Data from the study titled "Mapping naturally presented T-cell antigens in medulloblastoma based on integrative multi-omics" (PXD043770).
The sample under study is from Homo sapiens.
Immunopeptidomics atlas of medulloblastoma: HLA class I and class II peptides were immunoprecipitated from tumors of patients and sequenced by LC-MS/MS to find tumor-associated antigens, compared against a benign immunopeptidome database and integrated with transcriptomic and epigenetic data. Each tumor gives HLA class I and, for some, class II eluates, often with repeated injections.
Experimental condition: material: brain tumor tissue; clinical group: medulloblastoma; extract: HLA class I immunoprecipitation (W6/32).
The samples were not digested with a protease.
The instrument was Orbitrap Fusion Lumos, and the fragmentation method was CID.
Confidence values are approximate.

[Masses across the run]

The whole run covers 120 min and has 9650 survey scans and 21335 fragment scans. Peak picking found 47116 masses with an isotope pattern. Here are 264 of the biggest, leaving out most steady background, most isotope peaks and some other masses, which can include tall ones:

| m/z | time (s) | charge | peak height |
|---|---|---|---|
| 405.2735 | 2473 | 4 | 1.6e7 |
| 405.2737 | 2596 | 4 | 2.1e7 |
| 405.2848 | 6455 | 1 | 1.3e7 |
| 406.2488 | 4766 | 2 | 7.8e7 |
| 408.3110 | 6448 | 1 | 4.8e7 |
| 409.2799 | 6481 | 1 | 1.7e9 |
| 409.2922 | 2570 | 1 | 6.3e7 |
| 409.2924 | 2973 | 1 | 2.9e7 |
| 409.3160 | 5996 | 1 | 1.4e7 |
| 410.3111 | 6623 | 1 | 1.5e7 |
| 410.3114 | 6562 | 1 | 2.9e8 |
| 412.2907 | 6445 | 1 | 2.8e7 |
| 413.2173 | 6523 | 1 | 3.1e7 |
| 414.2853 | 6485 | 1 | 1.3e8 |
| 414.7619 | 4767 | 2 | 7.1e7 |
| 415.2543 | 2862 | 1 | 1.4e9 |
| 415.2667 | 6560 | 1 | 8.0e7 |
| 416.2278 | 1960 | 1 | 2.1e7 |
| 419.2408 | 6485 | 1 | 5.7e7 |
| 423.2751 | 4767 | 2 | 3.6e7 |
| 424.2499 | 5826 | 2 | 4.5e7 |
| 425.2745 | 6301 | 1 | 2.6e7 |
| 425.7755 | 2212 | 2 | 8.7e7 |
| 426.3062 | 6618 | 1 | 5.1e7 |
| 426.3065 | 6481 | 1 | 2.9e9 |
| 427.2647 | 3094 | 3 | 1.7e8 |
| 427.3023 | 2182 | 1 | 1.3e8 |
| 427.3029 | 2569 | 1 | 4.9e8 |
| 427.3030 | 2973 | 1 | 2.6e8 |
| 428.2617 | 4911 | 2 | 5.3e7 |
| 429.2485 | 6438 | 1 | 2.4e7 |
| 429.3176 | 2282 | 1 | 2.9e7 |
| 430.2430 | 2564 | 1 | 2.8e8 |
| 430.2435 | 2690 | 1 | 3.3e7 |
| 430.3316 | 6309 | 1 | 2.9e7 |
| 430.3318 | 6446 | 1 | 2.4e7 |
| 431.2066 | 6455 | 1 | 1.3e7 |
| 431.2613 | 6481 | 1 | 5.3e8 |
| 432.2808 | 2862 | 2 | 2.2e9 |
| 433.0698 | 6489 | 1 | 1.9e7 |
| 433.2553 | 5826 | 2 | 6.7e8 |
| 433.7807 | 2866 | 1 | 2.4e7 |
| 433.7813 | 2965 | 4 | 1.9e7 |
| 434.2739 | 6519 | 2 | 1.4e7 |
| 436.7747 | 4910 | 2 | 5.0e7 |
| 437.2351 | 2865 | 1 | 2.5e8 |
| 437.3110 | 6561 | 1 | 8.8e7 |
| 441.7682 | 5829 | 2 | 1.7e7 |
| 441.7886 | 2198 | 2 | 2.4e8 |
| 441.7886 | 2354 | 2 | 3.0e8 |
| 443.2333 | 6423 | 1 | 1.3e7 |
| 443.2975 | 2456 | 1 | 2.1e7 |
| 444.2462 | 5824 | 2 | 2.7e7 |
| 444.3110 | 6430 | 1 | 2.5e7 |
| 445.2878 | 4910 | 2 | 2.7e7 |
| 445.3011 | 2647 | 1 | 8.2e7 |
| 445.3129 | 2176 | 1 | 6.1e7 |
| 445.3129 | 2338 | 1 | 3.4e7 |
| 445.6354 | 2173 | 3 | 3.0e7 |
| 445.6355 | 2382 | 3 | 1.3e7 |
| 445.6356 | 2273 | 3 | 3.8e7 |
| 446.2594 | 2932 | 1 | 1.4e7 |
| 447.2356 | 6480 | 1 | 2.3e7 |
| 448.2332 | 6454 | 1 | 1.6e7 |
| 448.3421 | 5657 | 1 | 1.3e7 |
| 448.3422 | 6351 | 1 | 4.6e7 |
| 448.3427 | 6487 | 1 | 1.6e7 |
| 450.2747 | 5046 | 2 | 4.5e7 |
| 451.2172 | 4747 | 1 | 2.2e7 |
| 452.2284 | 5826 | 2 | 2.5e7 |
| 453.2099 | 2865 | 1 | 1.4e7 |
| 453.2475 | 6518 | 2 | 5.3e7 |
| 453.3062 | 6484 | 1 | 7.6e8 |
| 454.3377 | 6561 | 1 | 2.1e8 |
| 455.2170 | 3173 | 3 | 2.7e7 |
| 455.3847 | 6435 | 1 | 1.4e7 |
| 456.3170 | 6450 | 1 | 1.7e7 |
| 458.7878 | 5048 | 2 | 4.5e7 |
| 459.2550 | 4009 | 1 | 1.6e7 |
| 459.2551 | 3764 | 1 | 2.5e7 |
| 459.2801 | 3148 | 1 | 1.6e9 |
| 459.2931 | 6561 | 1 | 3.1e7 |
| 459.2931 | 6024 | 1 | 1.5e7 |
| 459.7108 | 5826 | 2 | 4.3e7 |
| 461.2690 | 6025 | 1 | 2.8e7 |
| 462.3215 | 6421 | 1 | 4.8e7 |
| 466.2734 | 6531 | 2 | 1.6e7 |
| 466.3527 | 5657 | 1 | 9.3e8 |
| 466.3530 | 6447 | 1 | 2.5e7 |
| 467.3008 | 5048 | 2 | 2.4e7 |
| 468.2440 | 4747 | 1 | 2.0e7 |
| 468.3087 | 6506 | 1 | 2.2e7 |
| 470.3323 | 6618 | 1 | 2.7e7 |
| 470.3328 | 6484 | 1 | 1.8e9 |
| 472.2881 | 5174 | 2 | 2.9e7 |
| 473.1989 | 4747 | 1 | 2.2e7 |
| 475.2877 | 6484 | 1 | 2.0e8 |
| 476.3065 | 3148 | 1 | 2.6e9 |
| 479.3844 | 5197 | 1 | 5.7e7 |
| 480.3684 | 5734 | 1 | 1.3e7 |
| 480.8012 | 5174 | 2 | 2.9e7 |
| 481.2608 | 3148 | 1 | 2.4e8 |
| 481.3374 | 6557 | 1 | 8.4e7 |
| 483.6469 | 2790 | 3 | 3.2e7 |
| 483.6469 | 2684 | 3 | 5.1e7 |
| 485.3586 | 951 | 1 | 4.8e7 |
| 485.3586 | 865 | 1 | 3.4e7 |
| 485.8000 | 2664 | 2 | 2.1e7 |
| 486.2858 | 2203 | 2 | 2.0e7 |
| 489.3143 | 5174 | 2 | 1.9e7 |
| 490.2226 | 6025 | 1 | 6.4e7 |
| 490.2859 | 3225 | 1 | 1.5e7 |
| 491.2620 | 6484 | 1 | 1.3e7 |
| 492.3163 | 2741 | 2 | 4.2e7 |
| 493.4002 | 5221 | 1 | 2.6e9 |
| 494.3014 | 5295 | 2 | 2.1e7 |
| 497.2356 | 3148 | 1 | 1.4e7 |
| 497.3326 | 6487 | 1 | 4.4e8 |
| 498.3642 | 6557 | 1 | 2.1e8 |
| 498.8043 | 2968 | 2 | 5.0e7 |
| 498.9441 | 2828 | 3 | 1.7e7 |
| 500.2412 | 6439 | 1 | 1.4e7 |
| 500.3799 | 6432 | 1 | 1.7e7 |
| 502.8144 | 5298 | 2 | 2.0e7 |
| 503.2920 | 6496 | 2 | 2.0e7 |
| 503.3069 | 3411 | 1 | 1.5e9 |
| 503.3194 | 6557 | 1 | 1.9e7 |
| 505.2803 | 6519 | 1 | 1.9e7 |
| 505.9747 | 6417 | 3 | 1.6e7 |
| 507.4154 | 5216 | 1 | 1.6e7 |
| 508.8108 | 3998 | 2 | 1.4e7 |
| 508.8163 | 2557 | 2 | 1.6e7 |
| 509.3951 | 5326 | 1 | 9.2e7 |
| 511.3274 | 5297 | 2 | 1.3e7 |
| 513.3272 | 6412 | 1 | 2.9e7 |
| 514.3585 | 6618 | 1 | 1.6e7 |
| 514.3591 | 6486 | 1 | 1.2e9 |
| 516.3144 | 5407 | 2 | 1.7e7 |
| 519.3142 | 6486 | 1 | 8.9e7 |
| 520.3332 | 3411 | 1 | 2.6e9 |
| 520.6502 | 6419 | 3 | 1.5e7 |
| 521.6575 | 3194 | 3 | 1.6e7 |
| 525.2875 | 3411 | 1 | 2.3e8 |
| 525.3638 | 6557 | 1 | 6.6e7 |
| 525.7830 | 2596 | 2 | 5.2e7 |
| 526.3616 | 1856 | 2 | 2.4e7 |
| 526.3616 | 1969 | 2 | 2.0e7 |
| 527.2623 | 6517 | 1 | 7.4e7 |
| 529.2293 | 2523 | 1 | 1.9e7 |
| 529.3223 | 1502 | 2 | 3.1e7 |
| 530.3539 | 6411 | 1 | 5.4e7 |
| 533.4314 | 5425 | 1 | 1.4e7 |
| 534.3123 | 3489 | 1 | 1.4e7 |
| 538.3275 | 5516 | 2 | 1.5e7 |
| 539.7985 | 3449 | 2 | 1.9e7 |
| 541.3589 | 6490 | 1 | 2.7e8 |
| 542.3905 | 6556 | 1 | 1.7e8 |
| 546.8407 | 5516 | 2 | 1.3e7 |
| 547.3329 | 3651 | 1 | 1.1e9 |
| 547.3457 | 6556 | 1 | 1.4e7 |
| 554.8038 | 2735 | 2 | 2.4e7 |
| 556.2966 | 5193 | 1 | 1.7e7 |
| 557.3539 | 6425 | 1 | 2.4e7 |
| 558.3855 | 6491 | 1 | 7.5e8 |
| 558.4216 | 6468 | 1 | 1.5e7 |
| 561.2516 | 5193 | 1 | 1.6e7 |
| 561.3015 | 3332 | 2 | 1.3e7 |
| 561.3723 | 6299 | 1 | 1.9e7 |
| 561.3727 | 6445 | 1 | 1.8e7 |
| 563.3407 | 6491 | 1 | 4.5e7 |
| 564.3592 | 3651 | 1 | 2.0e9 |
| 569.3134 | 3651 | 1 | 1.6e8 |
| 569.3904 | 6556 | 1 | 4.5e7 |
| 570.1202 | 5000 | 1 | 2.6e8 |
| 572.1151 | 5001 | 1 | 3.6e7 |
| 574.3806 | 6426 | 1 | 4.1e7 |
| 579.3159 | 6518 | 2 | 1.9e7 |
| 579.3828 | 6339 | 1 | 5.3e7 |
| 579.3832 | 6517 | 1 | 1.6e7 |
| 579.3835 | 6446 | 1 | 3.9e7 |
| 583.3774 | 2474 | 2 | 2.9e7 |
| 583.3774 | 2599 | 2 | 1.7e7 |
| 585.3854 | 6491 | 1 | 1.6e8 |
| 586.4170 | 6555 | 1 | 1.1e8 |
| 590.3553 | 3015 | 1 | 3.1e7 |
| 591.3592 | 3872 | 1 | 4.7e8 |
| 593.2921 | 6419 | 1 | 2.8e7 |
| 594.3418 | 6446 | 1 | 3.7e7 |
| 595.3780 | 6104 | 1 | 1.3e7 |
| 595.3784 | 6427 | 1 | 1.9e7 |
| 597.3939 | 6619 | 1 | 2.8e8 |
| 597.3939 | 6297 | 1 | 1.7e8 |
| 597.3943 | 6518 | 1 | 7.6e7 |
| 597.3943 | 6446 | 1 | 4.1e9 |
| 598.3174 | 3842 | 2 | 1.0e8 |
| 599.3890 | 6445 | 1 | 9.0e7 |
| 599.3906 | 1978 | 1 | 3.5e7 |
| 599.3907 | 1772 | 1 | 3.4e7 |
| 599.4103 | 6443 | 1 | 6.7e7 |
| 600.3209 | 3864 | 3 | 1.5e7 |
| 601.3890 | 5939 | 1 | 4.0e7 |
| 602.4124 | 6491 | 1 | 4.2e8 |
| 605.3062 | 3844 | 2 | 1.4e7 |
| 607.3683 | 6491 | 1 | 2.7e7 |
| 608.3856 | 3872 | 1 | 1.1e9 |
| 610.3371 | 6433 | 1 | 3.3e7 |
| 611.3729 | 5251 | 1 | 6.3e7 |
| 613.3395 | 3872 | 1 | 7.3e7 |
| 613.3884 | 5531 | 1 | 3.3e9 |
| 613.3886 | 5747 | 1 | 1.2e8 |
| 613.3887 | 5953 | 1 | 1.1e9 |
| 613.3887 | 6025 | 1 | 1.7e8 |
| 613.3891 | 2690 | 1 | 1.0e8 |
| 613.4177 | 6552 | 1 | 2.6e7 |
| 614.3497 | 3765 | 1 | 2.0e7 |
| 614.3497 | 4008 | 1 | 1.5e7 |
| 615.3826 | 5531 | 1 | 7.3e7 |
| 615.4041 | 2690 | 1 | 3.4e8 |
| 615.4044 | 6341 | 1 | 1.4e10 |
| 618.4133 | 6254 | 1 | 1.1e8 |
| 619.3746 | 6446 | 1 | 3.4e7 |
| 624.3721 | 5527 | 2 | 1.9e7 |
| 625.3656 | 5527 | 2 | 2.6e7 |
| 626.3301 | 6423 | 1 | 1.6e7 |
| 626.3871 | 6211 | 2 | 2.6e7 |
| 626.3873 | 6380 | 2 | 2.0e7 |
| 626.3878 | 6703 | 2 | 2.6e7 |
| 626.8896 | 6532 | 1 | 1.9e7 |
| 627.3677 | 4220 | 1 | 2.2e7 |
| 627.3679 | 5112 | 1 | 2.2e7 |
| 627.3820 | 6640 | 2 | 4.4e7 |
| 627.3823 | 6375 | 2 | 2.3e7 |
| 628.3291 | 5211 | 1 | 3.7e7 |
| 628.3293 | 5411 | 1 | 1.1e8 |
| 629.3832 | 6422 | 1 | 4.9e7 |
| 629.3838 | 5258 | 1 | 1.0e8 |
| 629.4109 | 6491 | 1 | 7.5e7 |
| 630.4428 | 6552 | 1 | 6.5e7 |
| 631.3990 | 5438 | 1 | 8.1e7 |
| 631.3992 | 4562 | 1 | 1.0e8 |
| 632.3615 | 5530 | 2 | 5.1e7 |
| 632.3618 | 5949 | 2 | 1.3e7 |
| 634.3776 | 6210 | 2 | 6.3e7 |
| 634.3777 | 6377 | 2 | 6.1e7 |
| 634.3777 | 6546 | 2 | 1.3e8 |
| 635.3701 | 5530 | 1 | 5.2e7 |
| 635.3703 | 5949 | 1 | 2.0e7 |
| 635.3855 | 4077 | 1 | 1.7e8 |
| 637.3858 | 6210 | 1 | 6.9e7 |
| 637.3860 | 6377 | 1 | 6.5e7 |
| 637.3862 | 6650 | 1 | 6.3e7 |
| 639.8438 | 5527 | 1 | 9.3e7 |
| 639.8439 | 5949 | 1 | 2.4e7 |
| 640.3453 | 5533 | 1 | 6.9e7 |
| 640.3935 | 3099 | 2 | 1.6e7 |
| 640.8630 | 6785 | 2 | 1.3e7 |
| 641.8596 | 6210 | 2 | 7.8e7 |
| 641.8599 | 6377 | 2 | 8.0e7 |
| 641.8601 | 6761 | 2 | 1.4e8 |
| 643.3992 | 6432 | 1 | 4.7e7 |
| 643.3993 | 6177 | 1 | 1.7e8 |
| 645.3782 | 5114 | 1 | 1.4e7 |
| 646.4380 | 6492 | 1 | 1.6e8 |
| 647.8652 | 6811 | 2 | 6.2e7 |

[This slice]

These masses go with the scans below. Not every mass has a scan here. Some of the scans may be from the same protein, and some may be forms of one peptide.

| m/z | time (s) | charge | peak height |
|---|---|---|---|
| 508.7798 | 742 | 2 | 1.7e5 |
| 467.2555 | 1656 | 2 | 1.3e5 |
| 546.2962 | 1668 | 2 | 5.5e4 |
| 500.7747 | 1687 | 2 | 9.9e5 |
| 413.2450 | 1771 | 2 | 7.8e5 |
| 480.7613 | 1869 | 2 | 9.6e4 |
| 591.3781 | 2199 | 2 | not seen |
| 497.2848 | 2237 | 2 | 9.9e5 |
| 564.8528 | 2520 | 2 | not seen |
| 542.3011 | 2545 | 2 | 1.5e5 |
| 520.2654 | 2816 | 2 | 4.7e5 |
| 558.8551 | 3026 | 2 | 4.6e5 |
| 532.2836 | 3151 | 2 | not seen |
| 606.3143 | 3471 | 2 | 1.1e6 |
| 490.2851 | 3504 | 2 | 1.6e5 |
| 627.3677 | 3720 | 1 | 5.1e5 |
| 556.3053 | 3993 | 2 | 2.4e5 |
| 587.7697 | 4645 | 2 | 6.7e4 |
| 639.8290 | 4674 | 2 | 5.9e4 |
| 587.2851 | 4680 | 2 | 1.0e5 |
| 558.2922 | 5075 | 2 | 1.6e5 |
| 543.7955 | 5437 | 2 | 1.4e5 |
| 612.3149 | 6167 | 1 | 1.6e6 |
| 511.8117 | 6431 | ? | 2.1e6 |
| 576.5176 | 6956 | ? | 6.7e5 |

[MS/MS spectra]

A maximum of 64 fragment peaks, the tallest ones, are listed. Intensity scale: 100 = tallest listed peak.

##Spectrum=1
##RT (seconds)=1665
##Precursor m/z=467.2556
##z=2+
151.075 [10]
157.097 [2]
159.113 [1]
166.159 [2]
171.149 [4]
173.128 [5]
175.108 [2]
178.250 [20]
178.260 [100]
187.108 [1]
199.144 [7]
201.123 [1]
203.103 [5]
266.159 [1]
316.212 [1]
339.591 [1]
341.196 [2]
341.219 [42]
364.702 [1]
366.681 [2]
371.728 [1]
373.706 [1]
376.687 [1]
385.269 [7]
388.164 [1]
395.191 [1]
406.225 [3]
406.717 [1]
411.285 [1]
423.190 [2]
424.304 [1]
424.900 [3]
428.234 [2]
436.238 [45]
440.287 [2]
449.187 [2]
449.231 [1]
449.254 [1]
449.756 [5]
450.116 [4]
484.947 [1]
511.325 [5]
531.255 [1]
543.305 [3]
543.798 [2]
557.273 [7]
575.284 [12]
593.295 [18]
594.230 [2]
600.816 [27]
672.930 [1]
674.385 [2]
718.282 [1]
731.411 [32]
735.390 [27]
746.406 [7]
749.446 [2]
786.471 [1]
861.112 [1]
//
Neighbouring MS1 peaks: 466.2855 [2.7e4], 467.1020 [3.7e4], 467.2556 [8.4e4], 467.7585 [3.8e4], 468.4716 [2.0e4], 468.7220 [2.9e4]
First choice: TTGYAVPPK
Certainty: confident, 99%
From: Neurensin-2 (NRSN2, Q9GZP1)
Ion assignments:
mz,ion
341.22,y3
440.29,y4
511.33,y5
674.39,y6
731.41,y7
203.10,b2
423.19,b4
593.30,b6
575.28,b6-H2O
175.11,a2
395.19,a4

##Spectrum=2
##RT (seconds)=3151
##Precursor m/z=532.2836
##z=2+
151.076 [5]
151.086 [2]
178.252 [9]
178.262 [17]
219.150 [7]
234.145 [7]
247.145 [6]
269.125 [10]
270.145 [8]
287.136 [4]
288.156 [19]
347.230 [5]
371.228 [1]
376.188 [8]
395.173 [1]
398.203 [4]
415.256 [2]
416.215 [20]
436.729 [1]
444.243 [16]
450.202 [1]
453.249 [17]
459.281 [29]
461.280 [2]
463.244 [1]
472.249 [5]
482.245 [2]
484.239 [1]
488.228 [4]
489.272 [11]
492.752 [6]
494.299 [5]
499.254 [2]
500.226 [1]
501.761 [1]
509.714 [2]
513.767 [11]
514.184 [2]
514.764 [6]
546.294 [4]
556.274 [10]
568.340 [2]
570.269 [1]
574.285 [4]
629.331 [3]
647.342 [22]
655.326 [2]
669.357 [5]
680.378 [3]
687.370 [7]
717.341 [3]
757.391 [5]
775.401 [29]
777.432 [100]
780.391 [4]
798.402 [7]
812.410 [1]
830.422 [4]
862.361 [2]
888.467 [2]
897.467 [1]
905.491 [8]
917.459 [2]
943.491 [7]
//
First choice: GTQPWFISK
Certainty: confident, 99%
From: Myosin light chain kinase, smooth muscle (MYLK, Q15746)
Ion assignments:
mz,ion
234.15,y2
347.23,y3
494.30,y4
680.38,y5
777.43,y6
905.49,y7
453.25,y7²⁺
287.14,b3
570.27,b5
717.34,b6
830.42,b7
917.46,b8
888.47,y7-NH3
444.24,y7-H2O²⁺
269.13,b3-H2O
812.41,b7-H2O

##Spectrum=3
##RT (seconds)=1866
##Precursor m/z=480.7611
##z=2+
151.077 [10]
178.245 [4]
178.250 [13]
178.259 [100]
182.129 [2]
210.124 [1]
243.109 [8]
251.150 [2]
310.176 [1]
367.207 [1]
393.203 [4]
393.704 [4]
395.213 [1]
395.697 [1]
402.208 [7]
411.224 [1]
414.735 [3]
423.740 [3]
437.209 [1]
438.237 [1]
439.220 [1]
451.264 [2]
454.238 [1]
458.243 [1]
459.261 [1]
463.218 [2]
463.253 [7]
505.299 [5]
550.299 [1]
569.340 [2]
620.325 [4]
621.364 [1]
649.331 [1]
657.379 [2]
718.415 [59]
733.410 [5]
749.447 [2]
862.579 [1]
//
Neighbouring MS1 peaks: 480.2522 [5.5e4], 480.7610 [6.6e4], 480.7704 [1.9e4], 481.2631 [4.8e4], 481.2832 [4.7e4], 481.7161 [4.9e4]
First choice: GGQPPLTYK
Certainty: confident, 99%
From: Cryptochrome-1 (CRY1, Q16526)
Ion assignments:
mz,ion
310.18,y2
411.22,y3
621.36,y5
718.42,y6
423.74,y7²⁺
243.11,b3
550.30,b6
414.74,y7-H2O²⁺

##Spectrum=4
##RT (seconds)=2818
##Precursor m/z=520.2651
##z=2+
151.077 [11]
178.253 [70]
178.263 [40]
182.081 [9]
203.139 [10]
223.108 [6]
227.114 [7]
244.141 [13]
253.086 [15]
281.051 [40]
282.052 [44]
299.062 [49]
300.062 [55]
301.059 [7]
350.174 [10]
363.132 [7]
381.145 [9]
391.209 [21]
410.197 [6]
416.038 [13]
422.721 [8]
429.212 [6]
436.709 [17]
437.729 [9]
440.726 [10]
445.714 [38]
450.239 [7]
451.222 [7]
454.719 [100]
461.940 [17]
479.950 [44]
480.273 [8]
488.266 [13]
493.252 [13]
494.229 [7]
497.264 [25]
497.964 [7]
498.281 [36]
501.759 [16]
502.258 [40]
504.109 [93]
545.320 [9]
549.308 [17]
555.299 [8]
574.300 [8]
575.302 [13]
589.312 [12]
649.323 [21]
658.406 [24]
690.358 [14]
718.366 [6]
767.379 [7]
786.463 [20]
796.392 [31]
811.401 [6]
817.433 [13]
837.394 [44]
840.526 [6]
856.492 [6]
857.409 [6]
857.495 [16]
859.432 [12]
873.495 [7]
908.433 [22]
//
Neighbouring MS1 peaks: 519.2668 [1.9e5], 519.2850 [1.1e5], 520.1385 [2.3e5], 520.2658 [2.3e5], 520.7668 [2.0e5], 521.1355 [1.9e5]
First choice: SRFPTTM(ox)AL
Certainty: confident, 99%
From: Sarcoplasmic/endoplasmic reticulum calcium ATPase 3 (ATP2A3, Q93084)
Ion assignments:
mz,ion
203.14,y2
350.17,y3
451.22,y4
649.32,y6
796.39,y7
244.14,b2
391.21,b3
488.27,b4
589.31,b5
690.36,b6
837.39,b7
908.43,b8
454.72,b8²⁺
227.11,b2-NH3
410.20,b7-H2O²⁺
445.71,b8-H2O²⁺

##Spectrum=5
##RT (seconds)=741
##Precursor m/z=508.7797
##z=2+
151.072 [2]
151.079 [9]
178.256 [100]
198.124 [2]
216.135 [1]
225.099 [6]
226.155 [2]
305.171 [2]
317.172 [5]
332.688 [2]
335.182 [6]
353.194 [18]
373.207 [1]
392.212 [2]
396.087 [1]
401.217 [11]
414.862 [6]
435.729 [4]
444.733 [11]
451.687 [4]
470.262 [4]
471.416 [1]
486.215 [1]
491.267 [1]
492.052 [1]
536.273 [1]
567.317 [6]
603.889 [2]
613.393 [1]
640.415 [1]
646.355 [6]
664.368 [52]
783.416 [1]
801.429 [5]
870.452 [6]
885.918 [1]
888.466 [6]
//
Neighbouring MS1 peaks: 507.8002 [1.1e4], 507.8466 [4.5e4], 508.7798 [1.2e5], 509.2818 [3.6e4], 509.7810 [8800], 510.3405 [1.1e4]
First choice: KSHPPPPEK
Certainty: confident, 99%
From: Negative regulator of P-body association (NBDY, A0A0U1RRE5)
Ion assignments:
mz,ion
373.21,y3
470.26,y4
567.32,y5
664.37,y6
332.69,y6²⁺
801.43,y7
401.22,y7²⁺
888.47,y8
444.73,y8²⁺
216.14,b2
353.19,b3
870.45,b8
435.73,b8²⁺
646.36,y6-H2O
783.42,y7-H2O
392.21,y7-H2O²⁺
198.12,b2-H2O
335.18,b3-H2O
225.10,SH internal

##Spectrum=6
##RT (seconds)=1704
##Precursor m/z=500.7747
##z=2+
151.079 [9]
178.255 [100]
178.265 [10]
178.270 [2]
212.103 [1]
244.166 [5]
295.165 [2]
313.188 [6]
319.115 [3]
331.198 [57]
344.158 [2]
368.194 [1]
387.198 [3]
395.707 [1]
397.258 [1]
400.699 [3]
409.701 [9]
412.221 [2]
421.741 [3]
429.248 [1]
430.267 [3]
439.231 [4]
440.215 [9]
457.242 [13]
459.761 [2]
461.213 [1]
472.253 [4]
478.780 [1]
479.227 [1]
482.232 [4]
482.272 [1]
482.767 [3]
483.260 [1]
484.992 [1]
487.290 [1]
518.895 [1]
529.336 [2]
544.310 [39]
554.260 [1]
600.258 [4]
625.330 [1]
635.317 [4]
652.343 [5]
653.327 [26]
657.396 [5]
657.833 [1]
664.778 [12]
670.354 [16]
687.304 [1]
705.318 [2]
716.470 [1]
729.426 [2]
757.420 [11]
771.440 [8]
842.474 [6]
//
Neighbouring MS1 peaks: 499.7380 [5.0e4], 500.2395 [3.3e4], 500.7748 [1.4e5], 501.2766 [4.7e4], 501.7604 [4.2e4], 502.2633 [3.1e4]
First choice: ASANLGGVPSK
Certainty: confident, 99%
From: Thioredoxin reductase-like selenoprotein T (SELENOT, P62341)
Ion assignments:
mz,ion
331.20,y3
430.27,y4
487.29,y5
544.31,y6
657.40,y7
771.44,y8
842.47,y9
421.74,y9²⁺
344.16,b4
457.24,b5
670.35,b8
313.19,y3-H2O
212.10,b3-H2O
439.23,b5-H2O
440.22,b5-NH3
554.26,b7-NH3
652.34,b8-H2O
653.33,b8-NH3
429.25,a5

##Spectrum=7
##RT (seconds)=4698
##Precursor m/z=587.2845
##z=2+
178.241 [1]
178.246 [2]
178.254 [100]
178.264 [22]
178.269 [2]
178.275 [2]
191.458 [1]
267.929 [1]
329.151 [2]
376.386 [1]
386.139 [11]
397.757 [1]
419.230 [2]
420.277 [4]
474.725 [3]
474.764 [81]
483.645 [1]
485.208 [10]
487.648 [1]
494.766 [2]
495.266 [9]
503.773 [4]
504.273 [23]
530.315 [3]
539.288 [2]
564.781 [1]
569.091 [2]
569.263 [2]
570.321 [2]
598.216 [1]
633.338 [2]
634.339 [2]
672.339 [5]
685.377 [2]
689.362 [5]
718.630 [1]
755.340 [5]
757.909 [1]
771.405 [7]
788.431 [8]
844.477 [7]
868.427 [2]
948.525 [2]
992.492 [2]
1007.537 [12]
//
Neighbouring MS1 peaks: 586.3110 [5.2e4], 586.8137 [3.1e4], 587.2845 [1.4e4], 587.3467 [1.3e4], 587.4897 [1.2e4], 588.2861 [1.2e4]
First choice: GFTLGNVVGM(ox)Y
Certainty: confident, 99%
From: Short transmembrane mitochondrial protein 1 (STMP1, E0CX11)
Ion assignments:
mz,ion
386.14,y3
485.21,y4
755.34,y7
868.43,y8
419.23,b4
689.36,b7
788.43,b8
992.49,b10
672.34,b7-NH3
771.41,b8-NH3

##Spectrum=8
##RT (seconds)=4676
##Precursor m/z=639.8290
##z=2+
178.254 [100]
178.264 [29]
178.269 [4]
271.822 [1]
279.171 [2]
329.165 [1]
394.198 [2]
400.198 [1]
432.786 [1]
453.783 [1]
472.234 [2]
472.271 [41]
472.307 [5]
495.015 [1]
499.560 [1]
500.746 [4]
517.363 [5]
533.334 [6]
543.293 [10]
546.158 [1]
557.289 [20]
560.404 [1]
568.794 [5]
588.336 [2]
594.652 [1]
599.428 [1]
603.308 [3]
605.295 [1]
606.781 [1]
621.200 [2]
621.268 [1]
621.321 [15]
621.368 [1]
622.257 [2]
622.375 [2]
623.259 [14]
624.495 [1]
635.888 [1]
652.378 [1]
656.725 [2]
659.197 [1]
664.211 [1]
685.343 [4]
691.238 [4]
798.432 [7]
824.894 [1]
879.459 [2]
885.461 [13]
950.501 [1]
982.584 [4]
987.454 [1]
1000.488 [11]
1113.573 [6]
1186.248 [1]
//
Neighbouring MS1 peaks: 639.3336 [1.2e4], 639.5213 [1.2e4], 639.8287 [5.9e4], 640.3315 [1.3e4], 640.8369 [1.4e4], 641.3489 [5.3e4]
First choice: AAWAERISDLF
Certainty: confident, 99%
From: Matrix metalloproteinase-28 (MMP28, Q9H239)
Ion assignments:
mz,ion
279.17,y2
394.20,y3
879.46,y7
950.50,y8
568.79,y9²⁺
329.17,b3
400.20,b4
685.34,b6
798.43,b7
885.46,b8
1000.49,b9
500.75,b9²⁺
1113.57,b10
557.29,b10²⁺

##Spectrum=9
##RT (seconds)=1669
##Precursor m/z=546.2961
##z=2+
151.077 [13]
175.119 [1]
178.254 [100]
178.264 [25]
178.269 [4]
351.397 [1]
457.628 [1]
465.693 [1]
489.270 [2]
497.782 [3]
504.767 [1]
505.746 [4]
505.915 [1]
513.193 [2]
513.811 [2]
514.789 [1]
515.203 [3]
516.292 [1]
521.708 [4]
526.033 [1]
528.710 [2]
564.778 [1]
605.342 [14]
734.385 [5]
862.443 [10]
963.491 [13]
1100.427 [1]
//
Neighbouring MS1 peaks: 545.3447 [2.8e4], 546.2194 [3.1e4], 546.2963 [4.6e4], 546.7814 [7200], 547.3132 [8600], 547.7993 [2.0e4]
First choice: KTQEPFSVR
Certainty: confident, 99%
From: mRNA-capping enzyme (RNGTT, O60942)
Ion assignments:
mz,ion
175.12,y1
605.34,y5
734.39,y6
862.44,y7
963.49,y8

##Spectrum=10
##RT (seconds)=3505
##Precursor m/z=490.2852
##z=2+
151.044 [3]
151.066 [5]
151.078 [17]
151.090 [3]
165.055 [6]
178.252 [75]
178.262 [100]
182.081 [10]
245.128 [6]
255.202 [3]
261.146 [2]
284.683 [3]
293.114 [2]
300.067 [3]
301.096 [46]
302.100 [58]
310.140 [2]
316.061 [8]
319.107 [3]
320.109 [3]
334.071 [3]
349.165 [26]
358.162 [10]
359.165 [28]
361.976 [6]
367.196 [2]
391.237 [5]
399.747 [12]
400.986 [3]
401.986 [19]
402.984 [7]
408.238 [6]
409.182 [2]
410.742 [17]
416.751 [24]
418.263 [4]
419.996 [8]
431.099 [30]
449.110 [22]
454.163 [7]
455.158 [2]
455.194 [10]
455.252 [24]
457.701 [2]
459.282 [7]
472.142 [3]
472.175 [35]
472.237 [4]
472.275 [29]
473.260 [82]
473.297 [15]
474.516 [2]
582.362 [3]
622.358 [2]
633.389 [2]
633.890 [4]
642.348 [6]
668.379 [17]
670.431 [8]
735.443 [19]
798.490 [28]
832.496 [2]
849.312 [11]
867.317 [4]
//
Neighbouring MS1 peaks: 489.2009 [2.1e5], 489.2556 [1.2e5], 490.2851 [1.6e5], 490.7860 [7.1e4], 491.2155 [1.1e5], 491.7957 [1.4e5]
First choice: FPLKALQY
Certainty: probable, 90%
From: Phospholipid-transporting ATPase IA (ATP8A1, Q9Y2Q0)
Ion assignments:
mz,ion
182.08,y1
310.14,y2
622.36,y5
735.44,y6
832.50,y7
416.75,y7²⁺
245.13,b2
670.43,b6
798.49,b7
399.75,b7²⁺
293.11,y2-NH3
408.24,y7-NH3²⁺
391.24,b7-NH3²⁺

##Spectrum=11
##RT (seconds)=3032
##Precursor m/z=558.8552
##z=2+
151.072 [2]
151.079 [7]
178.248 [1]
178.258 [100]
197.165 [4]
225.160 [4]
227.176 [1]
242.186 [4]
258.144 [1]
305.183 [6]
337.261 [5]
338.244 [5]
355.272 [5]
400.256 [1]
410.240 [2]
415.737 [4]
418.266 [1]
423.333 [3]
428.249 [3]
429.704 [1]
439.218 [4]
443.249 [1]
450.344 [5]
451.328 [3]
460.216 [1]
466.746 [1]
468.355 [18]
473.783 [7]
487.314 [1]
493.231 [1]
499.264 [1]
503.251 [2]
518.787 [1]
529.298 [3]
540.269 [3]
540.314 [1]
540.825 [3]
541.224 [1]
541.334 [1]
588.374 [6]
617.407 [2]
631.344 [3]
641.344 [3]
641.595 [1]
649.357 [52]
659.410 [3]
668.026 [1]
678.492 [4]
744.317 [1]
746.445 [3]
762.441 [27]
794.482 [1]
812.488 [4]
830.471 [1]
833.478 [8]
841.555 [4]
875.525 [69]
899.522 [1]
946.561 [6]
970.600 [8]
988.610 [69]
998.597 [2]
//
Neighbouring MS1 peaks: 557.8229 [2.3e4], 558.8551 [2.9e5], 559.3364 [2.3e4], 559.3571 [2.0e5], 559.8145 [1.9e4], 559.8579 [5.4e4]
First choice: KLIIPIYEK
Certainty: confident, 99%
From: Dedicator of cytokinesis protein 9 (DOCK9, Q9BZ29)
Ion assignments:
mz,ion
439.22,y3
649.36,y5
762.44,y6
875.53,y7
988.61,y8
242.19,b2
355.27,b3
468.36,b4
678.49,b6
841.56,b7
970.60,b8
258.14,y2-H2O
631.34,y5-H2O
225.16,b2-NH3
337.26,b3-H2O
338.24,b3-NH3
450.34,b4-H2O
451.33,b4-NH3
227.18,LI internal
503.25,PIYE internal

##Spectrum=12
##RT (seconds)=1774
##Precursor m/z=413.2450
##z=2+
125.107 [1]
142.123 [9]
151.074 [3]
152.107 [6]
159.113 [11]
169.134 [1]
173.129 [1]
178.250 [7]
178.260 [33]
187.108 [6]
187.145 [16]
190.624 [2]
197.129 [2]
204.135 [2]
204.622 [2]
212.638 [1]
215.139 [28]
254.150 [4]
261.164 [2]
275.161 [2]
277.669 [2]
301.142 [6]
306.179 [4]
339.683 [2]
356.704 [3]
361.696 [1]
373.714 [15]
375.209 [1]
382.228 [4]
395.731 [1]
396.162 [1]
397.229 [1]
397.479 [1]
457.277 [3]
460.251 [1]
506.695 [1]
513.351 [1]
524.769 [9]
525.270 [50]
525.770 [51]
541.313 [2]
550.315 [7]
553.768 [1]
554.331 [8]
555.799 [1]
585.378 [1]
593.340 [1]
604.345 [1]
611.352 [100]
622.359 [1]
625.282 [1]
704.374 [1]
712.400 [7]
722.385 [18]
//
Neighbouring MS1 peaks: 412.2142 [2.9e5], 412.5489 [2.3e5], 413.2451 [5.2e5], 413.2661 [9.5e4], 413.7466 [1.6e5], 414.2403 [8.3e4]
First choice: LTGPPGVGK
Certainty: confident, 99%
From: Cancer-related nucleoside-triphosphatase (NTPCR, Q9BSD7)
Ion assignments:
mz,ion
204.14,y2
457.28,y5
554.33,y6
277.67,y6²⁺
611.35,y7
306.18,y7²⁺
712.40,y8
356.70,y8²⁺
215.14,b2
622.36,b7
187.11,y2-NH3
197.13,b2-H2O
254.15,b3-H2O
604.35,b7-H2O
187.15,a2

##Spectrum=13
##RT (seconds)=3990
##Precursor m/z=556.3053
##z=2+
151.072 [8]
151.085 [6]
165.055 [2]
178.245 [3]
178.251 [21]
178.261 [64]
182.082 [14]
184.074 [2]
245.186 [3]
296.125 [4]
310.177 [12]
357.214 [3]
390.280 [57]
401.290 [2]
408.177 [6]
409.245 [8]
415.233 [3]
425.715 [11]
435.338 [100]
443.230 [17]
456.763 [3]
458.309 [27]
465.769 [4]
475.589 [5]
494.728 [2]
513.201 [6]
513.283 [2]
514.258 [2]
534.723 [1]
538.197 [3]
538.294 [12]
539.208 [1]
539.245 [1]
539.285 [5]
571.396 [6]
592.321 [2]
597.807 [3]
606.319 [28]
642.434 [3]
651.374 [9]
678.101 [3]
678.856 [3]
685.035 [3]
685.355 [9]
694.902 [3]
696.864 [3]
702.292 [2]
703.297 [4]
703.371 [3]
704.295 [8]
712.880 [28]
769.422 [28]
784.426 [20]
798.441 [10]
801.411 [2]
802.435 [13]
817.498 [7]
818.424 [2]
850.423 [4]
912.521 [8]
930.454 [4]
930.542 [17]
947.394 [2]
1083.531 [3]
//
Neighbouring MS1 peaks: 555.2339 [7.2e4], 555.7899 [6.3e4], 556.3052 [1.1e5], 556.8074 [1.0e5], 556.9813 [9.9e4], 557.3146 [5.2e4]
First choice: EAIFLEVKY
Certainty: confident, 99%
From: Intermembrane lipid transfer protein VPS13D (VPS13D, Q5THJ4)
Ion assignments:
mz,ion
182.08,y1
310.18,y2
409.25,y3
538.29,y4
651.37,y5
798.44,y6
703.37,b6
802.44,b7
930.54,b8
465.77,b8²⁺
443.23,b4-H2O
685.36,b6-H2O
784.43,b7-H2O
912.52,b8-H2O
456.76,b8-H2O²⁺
357.21,EVK internal

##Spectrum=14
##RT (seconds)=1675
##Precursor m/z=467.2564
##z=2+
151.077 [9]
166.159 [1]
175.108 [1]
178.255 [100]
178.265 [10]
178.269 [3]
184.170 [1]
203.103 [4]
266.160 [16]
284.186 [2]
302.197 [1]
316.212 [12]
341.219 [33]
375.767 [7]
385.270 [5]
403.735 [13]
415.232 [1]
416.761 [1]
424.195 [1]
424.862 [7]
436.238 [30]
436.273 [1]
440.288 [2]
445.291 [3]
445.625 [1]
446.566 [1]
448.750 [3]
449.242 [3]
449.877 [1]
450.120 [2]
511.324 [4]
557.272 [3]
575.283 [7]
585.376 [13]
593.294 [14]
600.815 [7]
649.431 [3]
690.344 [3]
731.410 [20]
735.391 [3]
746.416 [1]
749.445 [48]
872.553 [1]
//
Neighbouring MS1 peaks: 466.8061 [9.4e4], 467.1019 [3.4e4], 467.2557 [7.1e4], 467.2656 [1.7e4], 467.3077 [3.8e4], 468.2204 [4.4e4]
The same precursor as scan 1 and at about the same time. The peaks in common include that scan's b2, b6, y3, y4, y5 and y7.
First choice: TTGYAVPPK
Certainty: confident, 99%
From: Neurensin-2 (NRSN2, Q9GZP1)
Ion assignments:
mz,ion
341.22,y3
440.29,y4
511.32,y5
731.41,y7
203.10,b2
593.29,b6
690.34,b7
575.28,b6-H2O
175.11,a2

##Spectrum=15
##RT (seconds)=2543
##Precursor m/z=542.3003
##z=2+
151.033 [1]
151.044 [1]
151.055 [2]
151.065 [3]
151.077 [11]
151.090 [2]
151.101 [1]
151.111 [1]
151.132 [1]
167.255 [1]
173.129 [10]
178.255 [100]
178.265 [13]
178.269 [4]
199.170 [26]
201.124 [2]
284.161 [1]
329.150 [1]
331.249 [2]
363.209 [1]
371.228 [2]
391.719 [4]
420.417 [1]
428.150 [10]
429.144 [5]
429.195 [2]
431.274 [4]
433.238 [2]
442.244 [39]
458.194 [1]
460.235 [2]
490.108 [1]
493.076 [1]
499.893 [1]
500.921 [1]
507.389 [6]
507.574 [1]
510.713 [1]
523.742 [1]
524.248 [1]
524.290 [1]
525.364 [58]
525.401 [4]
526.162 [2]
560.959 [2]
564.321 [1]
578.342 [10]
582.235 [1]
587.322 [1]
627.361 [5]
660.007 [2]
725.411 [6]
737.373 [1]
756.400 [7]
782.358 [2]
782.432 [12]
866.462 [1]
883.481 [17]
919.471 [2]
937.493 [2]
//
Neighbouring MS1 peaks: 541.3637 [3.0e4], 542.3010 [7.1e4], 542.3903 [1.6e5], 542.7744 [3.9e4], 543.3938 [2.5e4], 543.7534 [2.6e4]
First choice: SITGFFQRK
Certainty: confident, 99%
From: DNA polymerase delta subunit 3 (POLD3, Q15054)
Ion assignments:
mz,ion
431.27,y3
578.34,y4
725.41,y5
363.21,y5²⁺
782.43,y6
391.72,y6²⁺
883.48,y7
442.24,y7²⁺
201.12,b2
937.49,b8
866.46,y7-NH3
433.24,y7-H2O²⁺
284.16,b3-H2O
173.13,a2

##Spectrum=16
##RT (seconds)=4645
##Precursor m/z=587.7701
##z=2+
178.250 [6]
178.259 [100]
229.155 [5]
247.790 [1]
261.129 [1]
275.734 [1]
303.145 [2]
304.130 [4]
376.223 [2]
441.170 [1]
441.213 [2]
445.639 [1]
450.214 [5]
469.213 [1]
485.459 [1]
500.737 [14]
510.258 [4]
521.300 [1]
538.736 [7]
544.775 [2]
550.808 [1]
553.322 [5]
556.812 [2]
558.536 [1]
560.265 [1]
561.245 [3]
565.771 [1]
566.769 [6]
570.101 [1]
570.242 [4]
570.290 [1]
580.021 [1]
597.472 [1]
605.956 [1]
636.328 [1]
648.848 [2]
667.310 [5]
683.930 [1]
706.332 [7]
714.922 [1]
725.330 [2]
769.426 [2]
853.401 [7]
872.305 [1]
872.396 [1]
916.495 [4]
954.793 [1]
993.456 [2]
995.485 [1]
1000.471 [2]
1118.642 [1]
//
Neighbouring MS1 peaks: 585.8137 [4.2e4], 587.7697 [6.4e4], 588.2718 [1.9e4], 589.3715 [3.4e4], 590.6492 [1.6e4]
First choice: SSFFQQFFH
Certainty: confident, 99%
From: Cryptochrome-1 (CRY1, Q16526)
Ion assignments:
mz,ion
303.15,y2
450.21,y3
706.33,y5
853.40,y6
1000.47,y7
500.74,y7²⁺
469.21,b4
725.33,b6
872.40,b7
560.27,y4-H2O
561.25,y4-NH3
304.13,b3-H2O
441.21,a4

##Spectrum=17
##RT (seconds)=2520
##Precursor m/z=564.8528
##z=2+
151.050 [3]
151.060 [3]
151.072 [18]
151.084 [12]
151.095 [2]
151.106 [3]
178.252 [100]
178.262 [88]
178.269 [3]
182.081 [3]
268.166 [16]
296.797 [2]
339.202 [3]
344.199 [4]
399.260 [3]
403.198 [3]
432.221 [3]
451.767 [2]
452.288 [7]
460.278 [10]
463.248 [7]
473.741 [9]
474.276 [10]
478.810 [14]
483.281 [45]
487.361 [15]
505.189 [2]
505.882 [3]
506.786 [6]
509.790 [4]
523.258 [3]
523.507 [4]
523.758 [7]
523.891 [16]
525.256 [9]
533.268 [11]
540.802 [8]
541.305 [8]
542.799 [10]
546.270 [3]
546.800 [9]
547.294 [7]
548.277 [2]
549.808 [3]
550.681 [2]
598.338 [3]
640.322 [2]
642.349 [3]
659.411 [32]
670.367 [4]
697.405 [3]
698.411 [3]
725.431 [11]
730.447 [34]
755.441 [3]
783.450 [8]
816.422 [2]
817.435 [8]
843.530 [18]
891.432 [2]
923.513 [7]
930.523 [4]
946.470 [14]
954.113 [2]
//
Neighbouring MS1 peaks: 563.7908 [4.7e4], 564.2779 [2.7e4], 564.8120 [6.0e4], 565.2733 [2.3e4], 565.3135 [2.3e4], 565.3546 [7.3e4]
First choice: ATILAGDIKVK
Certainty: probable, 95%
From: Interferon regulatory factor 2-binding protein 1 (IRF2BP1, Q8IU81)
Ion assignments:
mz,ion
487.36,y4
659.41,y6
730.45,y7
843.53,y8
478.81,y9²⁺
399.26,b4
642.35,b7
755.44,b8
268.17,b3-H2O
452.29,b5-H2O
483.28,b10-NH3²⁺

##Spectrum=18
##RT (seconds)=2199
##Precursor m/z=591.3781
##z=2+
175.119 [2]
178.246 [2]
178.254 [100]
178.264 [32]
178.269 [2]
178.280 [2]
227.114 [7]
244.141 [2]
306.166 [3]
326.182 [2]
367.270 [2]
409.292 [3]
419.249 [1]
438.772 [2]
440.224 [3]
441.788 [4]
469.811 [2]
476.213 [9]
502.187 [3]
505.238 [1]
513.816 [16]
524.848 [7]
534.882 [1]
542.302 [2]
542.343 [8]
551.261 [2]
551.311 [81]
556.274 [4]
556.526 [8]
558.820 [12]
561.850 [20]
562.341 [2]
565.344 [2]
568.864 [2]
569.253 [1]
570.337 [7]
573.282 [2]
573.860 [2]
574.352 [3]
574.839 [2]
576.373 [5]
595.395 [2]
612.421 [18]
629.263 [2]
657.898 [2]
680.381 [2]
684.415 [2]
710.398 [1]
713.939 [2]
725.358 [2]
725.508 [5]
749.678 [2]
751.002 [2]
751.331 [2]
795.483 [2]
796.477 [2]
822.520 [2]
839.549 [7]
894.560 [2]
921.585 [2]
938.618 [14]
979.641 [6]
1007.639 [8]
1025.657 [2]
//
First choice: SRVNIPKVLR
Certainty: confident, 99%
From: Clathrin heavy chain 1 (CLTC, Q00610) (or a close relative)
Ion assignments:
mz,ion
175.12,y1
612.42,y5
725.51,y6
839.55,y7
938.62,y8
469.81,y8²⁺
244.14,b2
570.34,b5
795.48,b7
894.56,b8
1007.64,b9
595.40,y5-NH3
822.52,y7-NH3
921.59,y8-NH3
227.11,b2-NH3
326.18,b3-NH3
440.22,b4-NH3
438.77,b8-H2O²⁺
542.34,a5
979.64,a9

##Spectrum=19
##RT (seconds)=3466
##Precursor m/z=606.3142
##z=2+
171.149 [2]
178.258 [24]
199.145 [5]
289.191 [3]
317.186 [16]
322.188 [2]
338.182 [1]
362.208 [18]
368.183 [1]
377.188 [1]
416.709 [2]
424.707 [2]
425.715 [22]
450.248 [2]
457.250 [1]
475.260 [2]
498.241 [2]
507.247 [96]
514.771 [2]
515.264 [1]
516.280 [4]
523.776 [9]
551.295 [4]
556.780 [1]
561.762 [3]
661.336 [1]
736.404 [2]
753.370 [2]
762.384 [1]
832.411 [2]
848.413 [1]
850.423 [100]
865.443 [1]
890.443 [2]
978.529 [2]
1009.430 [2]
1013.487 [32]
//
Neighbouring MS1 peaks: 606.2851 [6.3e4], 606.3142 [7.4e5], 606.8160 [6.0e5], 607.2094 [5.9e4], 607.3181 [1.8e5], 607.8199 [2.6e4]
First choice: FTIDVWQRF
Certainty: confident, 98%
From: Sodium/glucose cotransporter 4 (SLC5A9, Q2M3M2)
Ion assignments:
mz,ion
322.19,y2
450.25,y3
850.42,y6
425.72,y6²⁺
362.21,b3
762.38,b6
890.44,b7
523.78,b8²⁺
832.41,y6-H2O
416.71,y6-H2O²⁺
514.77,b8-H2O²⁺
515.26,b8-NH3²⁺

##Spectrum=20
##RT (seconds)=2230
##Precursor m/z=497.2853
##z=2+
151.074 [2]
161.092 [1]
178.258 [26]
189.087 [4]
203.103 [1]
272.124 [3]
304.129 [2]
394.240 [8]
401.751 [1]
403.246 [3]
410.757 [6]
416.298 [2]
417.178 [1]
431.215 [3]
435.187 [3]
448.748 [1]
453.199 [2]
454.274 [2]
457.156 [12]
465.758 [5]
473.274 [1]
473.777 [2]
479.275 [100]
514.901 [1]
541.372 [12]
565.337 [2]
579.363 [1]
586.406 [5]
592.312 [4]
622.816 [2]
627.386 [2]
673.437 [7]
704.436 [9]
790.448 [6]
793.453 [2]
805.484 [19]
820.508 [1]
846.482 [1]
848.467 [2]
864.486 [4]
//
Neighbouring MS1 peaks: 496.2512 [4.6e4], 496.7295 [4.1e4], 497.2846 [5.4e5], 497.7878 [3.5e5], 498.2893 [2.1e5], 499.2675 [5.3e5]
First choice: STTYPVVVK
Certainty: probable, 90%
From: Synapsin-1 (SYN1, P17600)
Ion assignments:
mz,ion
541.37,y5
704.44,y6
805.48,y7
403.25,y7²⁺
189.09,b2
453.20,b4
394.24,y7-H2O²⁺
272.12,b3-H2O
435.19,b4-H2O
161.09,a2

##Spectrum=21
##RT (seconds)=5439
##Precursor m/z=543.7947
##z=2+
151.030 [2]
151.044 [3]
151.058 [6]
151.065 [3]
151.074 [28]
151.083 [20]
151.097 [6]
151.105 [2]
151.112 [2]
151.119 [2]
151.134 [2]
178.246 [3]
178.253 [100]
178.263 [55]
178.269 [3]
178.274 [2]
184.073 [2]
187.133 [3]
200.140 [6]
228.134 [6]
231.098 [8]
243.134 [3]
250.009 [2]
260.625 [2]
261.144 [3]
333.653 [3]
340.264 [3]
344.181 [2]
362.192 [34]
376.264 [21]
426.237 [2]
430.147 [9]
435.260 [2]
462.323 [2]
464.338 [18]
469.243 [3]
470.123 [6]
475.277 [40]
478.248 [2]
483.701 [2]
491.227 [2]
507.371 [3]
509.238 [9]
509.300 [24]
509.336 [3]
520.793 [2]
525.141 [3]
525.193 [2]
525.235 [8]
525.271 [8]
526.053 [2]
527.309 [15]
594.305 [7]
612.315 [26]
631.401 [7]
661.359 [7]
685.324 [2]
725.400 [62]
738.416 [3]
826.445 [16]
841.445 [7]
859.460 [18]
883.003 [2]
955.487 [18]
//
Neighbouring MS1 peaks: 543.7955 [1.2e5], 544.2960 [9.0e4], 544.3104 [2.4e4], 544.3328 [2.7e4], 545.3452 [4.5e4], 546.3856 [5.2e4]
First choice: NIPTWLTEL
Certainty: confident, 99%
From: E3 ubiquitin-protein ligase TRIP12 (TRIP12, Q14669)
Ion assignments:
mz,ion
261.14,y2
362.19,y3
475.28,y4
661.36,y5
859.46,y7
228.13,b2
426.24,b4
612.32,b5
725.40,b6
826.45,b7
955.49,b8
243.13,y2-H2O
344.18,y3-H2O
841.45,y7-H2O
594.31,b5-H2O
200.14,a2

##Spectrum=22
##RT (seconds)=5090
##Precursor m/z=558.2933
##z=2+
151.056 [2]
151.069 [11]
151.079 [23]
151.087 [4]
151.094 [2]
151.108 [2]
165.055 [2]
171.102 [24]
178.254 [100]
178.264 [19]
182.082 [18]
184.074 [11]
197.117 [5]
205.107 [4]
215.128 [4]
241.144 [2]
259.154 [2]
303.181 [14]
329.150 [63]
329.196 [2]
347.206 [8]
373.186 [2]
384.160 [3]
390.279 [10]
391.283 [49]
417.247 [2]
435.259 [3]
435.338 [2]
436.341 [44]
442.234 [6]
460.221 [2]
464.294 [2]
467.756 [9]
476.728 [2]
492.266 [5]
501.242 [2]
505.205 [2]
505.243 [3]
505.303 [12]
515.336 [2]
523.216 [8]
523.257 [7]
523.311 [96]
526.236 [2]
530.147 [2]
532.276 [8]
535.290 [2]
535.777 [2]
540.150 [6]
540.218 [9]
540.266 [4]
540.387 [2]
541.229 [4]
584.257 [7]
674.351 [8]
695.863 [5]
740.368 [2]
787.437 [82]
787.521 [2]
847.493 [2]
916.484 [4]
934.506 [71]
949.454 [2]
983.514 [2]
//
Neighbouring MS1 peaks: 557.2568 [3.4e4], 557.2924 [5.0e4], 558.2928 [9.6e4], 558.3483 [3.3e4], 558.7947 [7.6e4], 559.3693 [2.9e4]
First choice: FPAGSTLIFY
Certainty: confident, 98%
From: Torsin-1A-interacting protein 1 (TOR1AIP1, Q5JTV8) (or a close relative)
Ion assignments:
mz,ion
182.08,y1
329.15,y2
442.23,y3
373.19,b4
460.22,b5
674.35,b7
787.44,b8
934.51,b9

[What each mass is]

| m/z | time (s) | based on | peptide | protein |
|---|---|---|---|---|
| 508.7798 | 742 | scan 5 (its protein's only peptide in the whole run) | KSHPPPPEK | NBDY (rests on one peptide) |
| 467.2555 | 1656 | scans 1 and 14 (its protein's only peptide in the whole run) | TTGYAVPPK | NRSN2 (rests on one peptide) |
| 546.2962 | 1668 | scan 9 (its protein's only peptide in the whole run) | KTQEPFSVR | RNGTT (rests on one peptide) |
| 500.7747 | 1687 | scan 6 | ASANLGGVPSK | SELENOT |
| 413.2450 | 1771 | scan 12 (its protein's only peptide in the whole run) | LTGPPGVGK | NTPCR (rests on one peptide) |
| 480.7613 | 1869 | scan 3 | GGQPPLTYK | CRY1 |
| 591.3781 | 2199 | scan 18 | SRVNIPKVLR | CLTC (or a close relative) |
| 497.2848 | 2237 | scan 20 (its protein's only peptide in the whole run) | STTYPVVVK | SYN1 (rests on one peptide) |
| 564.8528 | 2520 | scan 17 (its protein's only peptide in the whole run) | ATILAGDIKVK | IRF2BP1 (rests on one peptide) |
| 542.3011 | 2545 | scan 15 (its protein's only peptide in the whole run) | SITGFFQRK | POLD3 (rests on one peptide) |
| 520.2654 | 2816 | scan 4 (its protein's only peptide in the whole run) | SRFPTTM(ox)AL | ATP2A3 (rests on one peptide) |
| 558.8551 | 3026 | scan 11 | KLIIPIYEK | DOCK9 |
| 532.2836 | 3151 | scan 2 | GTQPWFISK | MYLK |
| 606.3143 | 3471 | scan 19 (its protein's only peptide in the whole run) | FTIDVWQRF | SLC5A9 (rests on one peptide) |
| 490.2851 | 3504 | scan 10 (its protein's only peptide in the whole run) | FPLKALQY | ATP8A1 (rests on one peptide) |
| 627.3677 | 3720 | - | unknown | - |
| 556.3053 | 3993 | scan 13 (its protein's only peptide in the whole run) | EAIFLEVKY | VPS13D (rests on one peptide) |
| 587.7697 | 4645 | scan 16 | SSFFQQFFH | CRY1 |
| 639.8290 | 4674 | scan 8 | AAWAERISDLF | MMP28 |
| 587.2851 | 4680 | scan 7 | GFTLGNVVGM(ox)Y | STMP1 |
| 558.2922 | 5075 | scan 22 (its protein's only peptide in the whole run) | FPAGSTLIFY | TOR1AIP1 (or a close relative) (rests on one peptide) |
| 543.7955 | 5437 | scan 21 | NIPTWLTEL | TRIP12 |
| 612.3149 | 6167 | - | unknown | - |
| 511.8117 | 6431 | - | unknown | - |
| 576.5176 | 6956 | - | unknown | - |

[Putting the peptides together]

- Scans 3 and 16: 2 peptides of Cryptochrome-1 (CRY1, Q16526). These scans cover residues 143-151 and 403-411 of its 586 residues.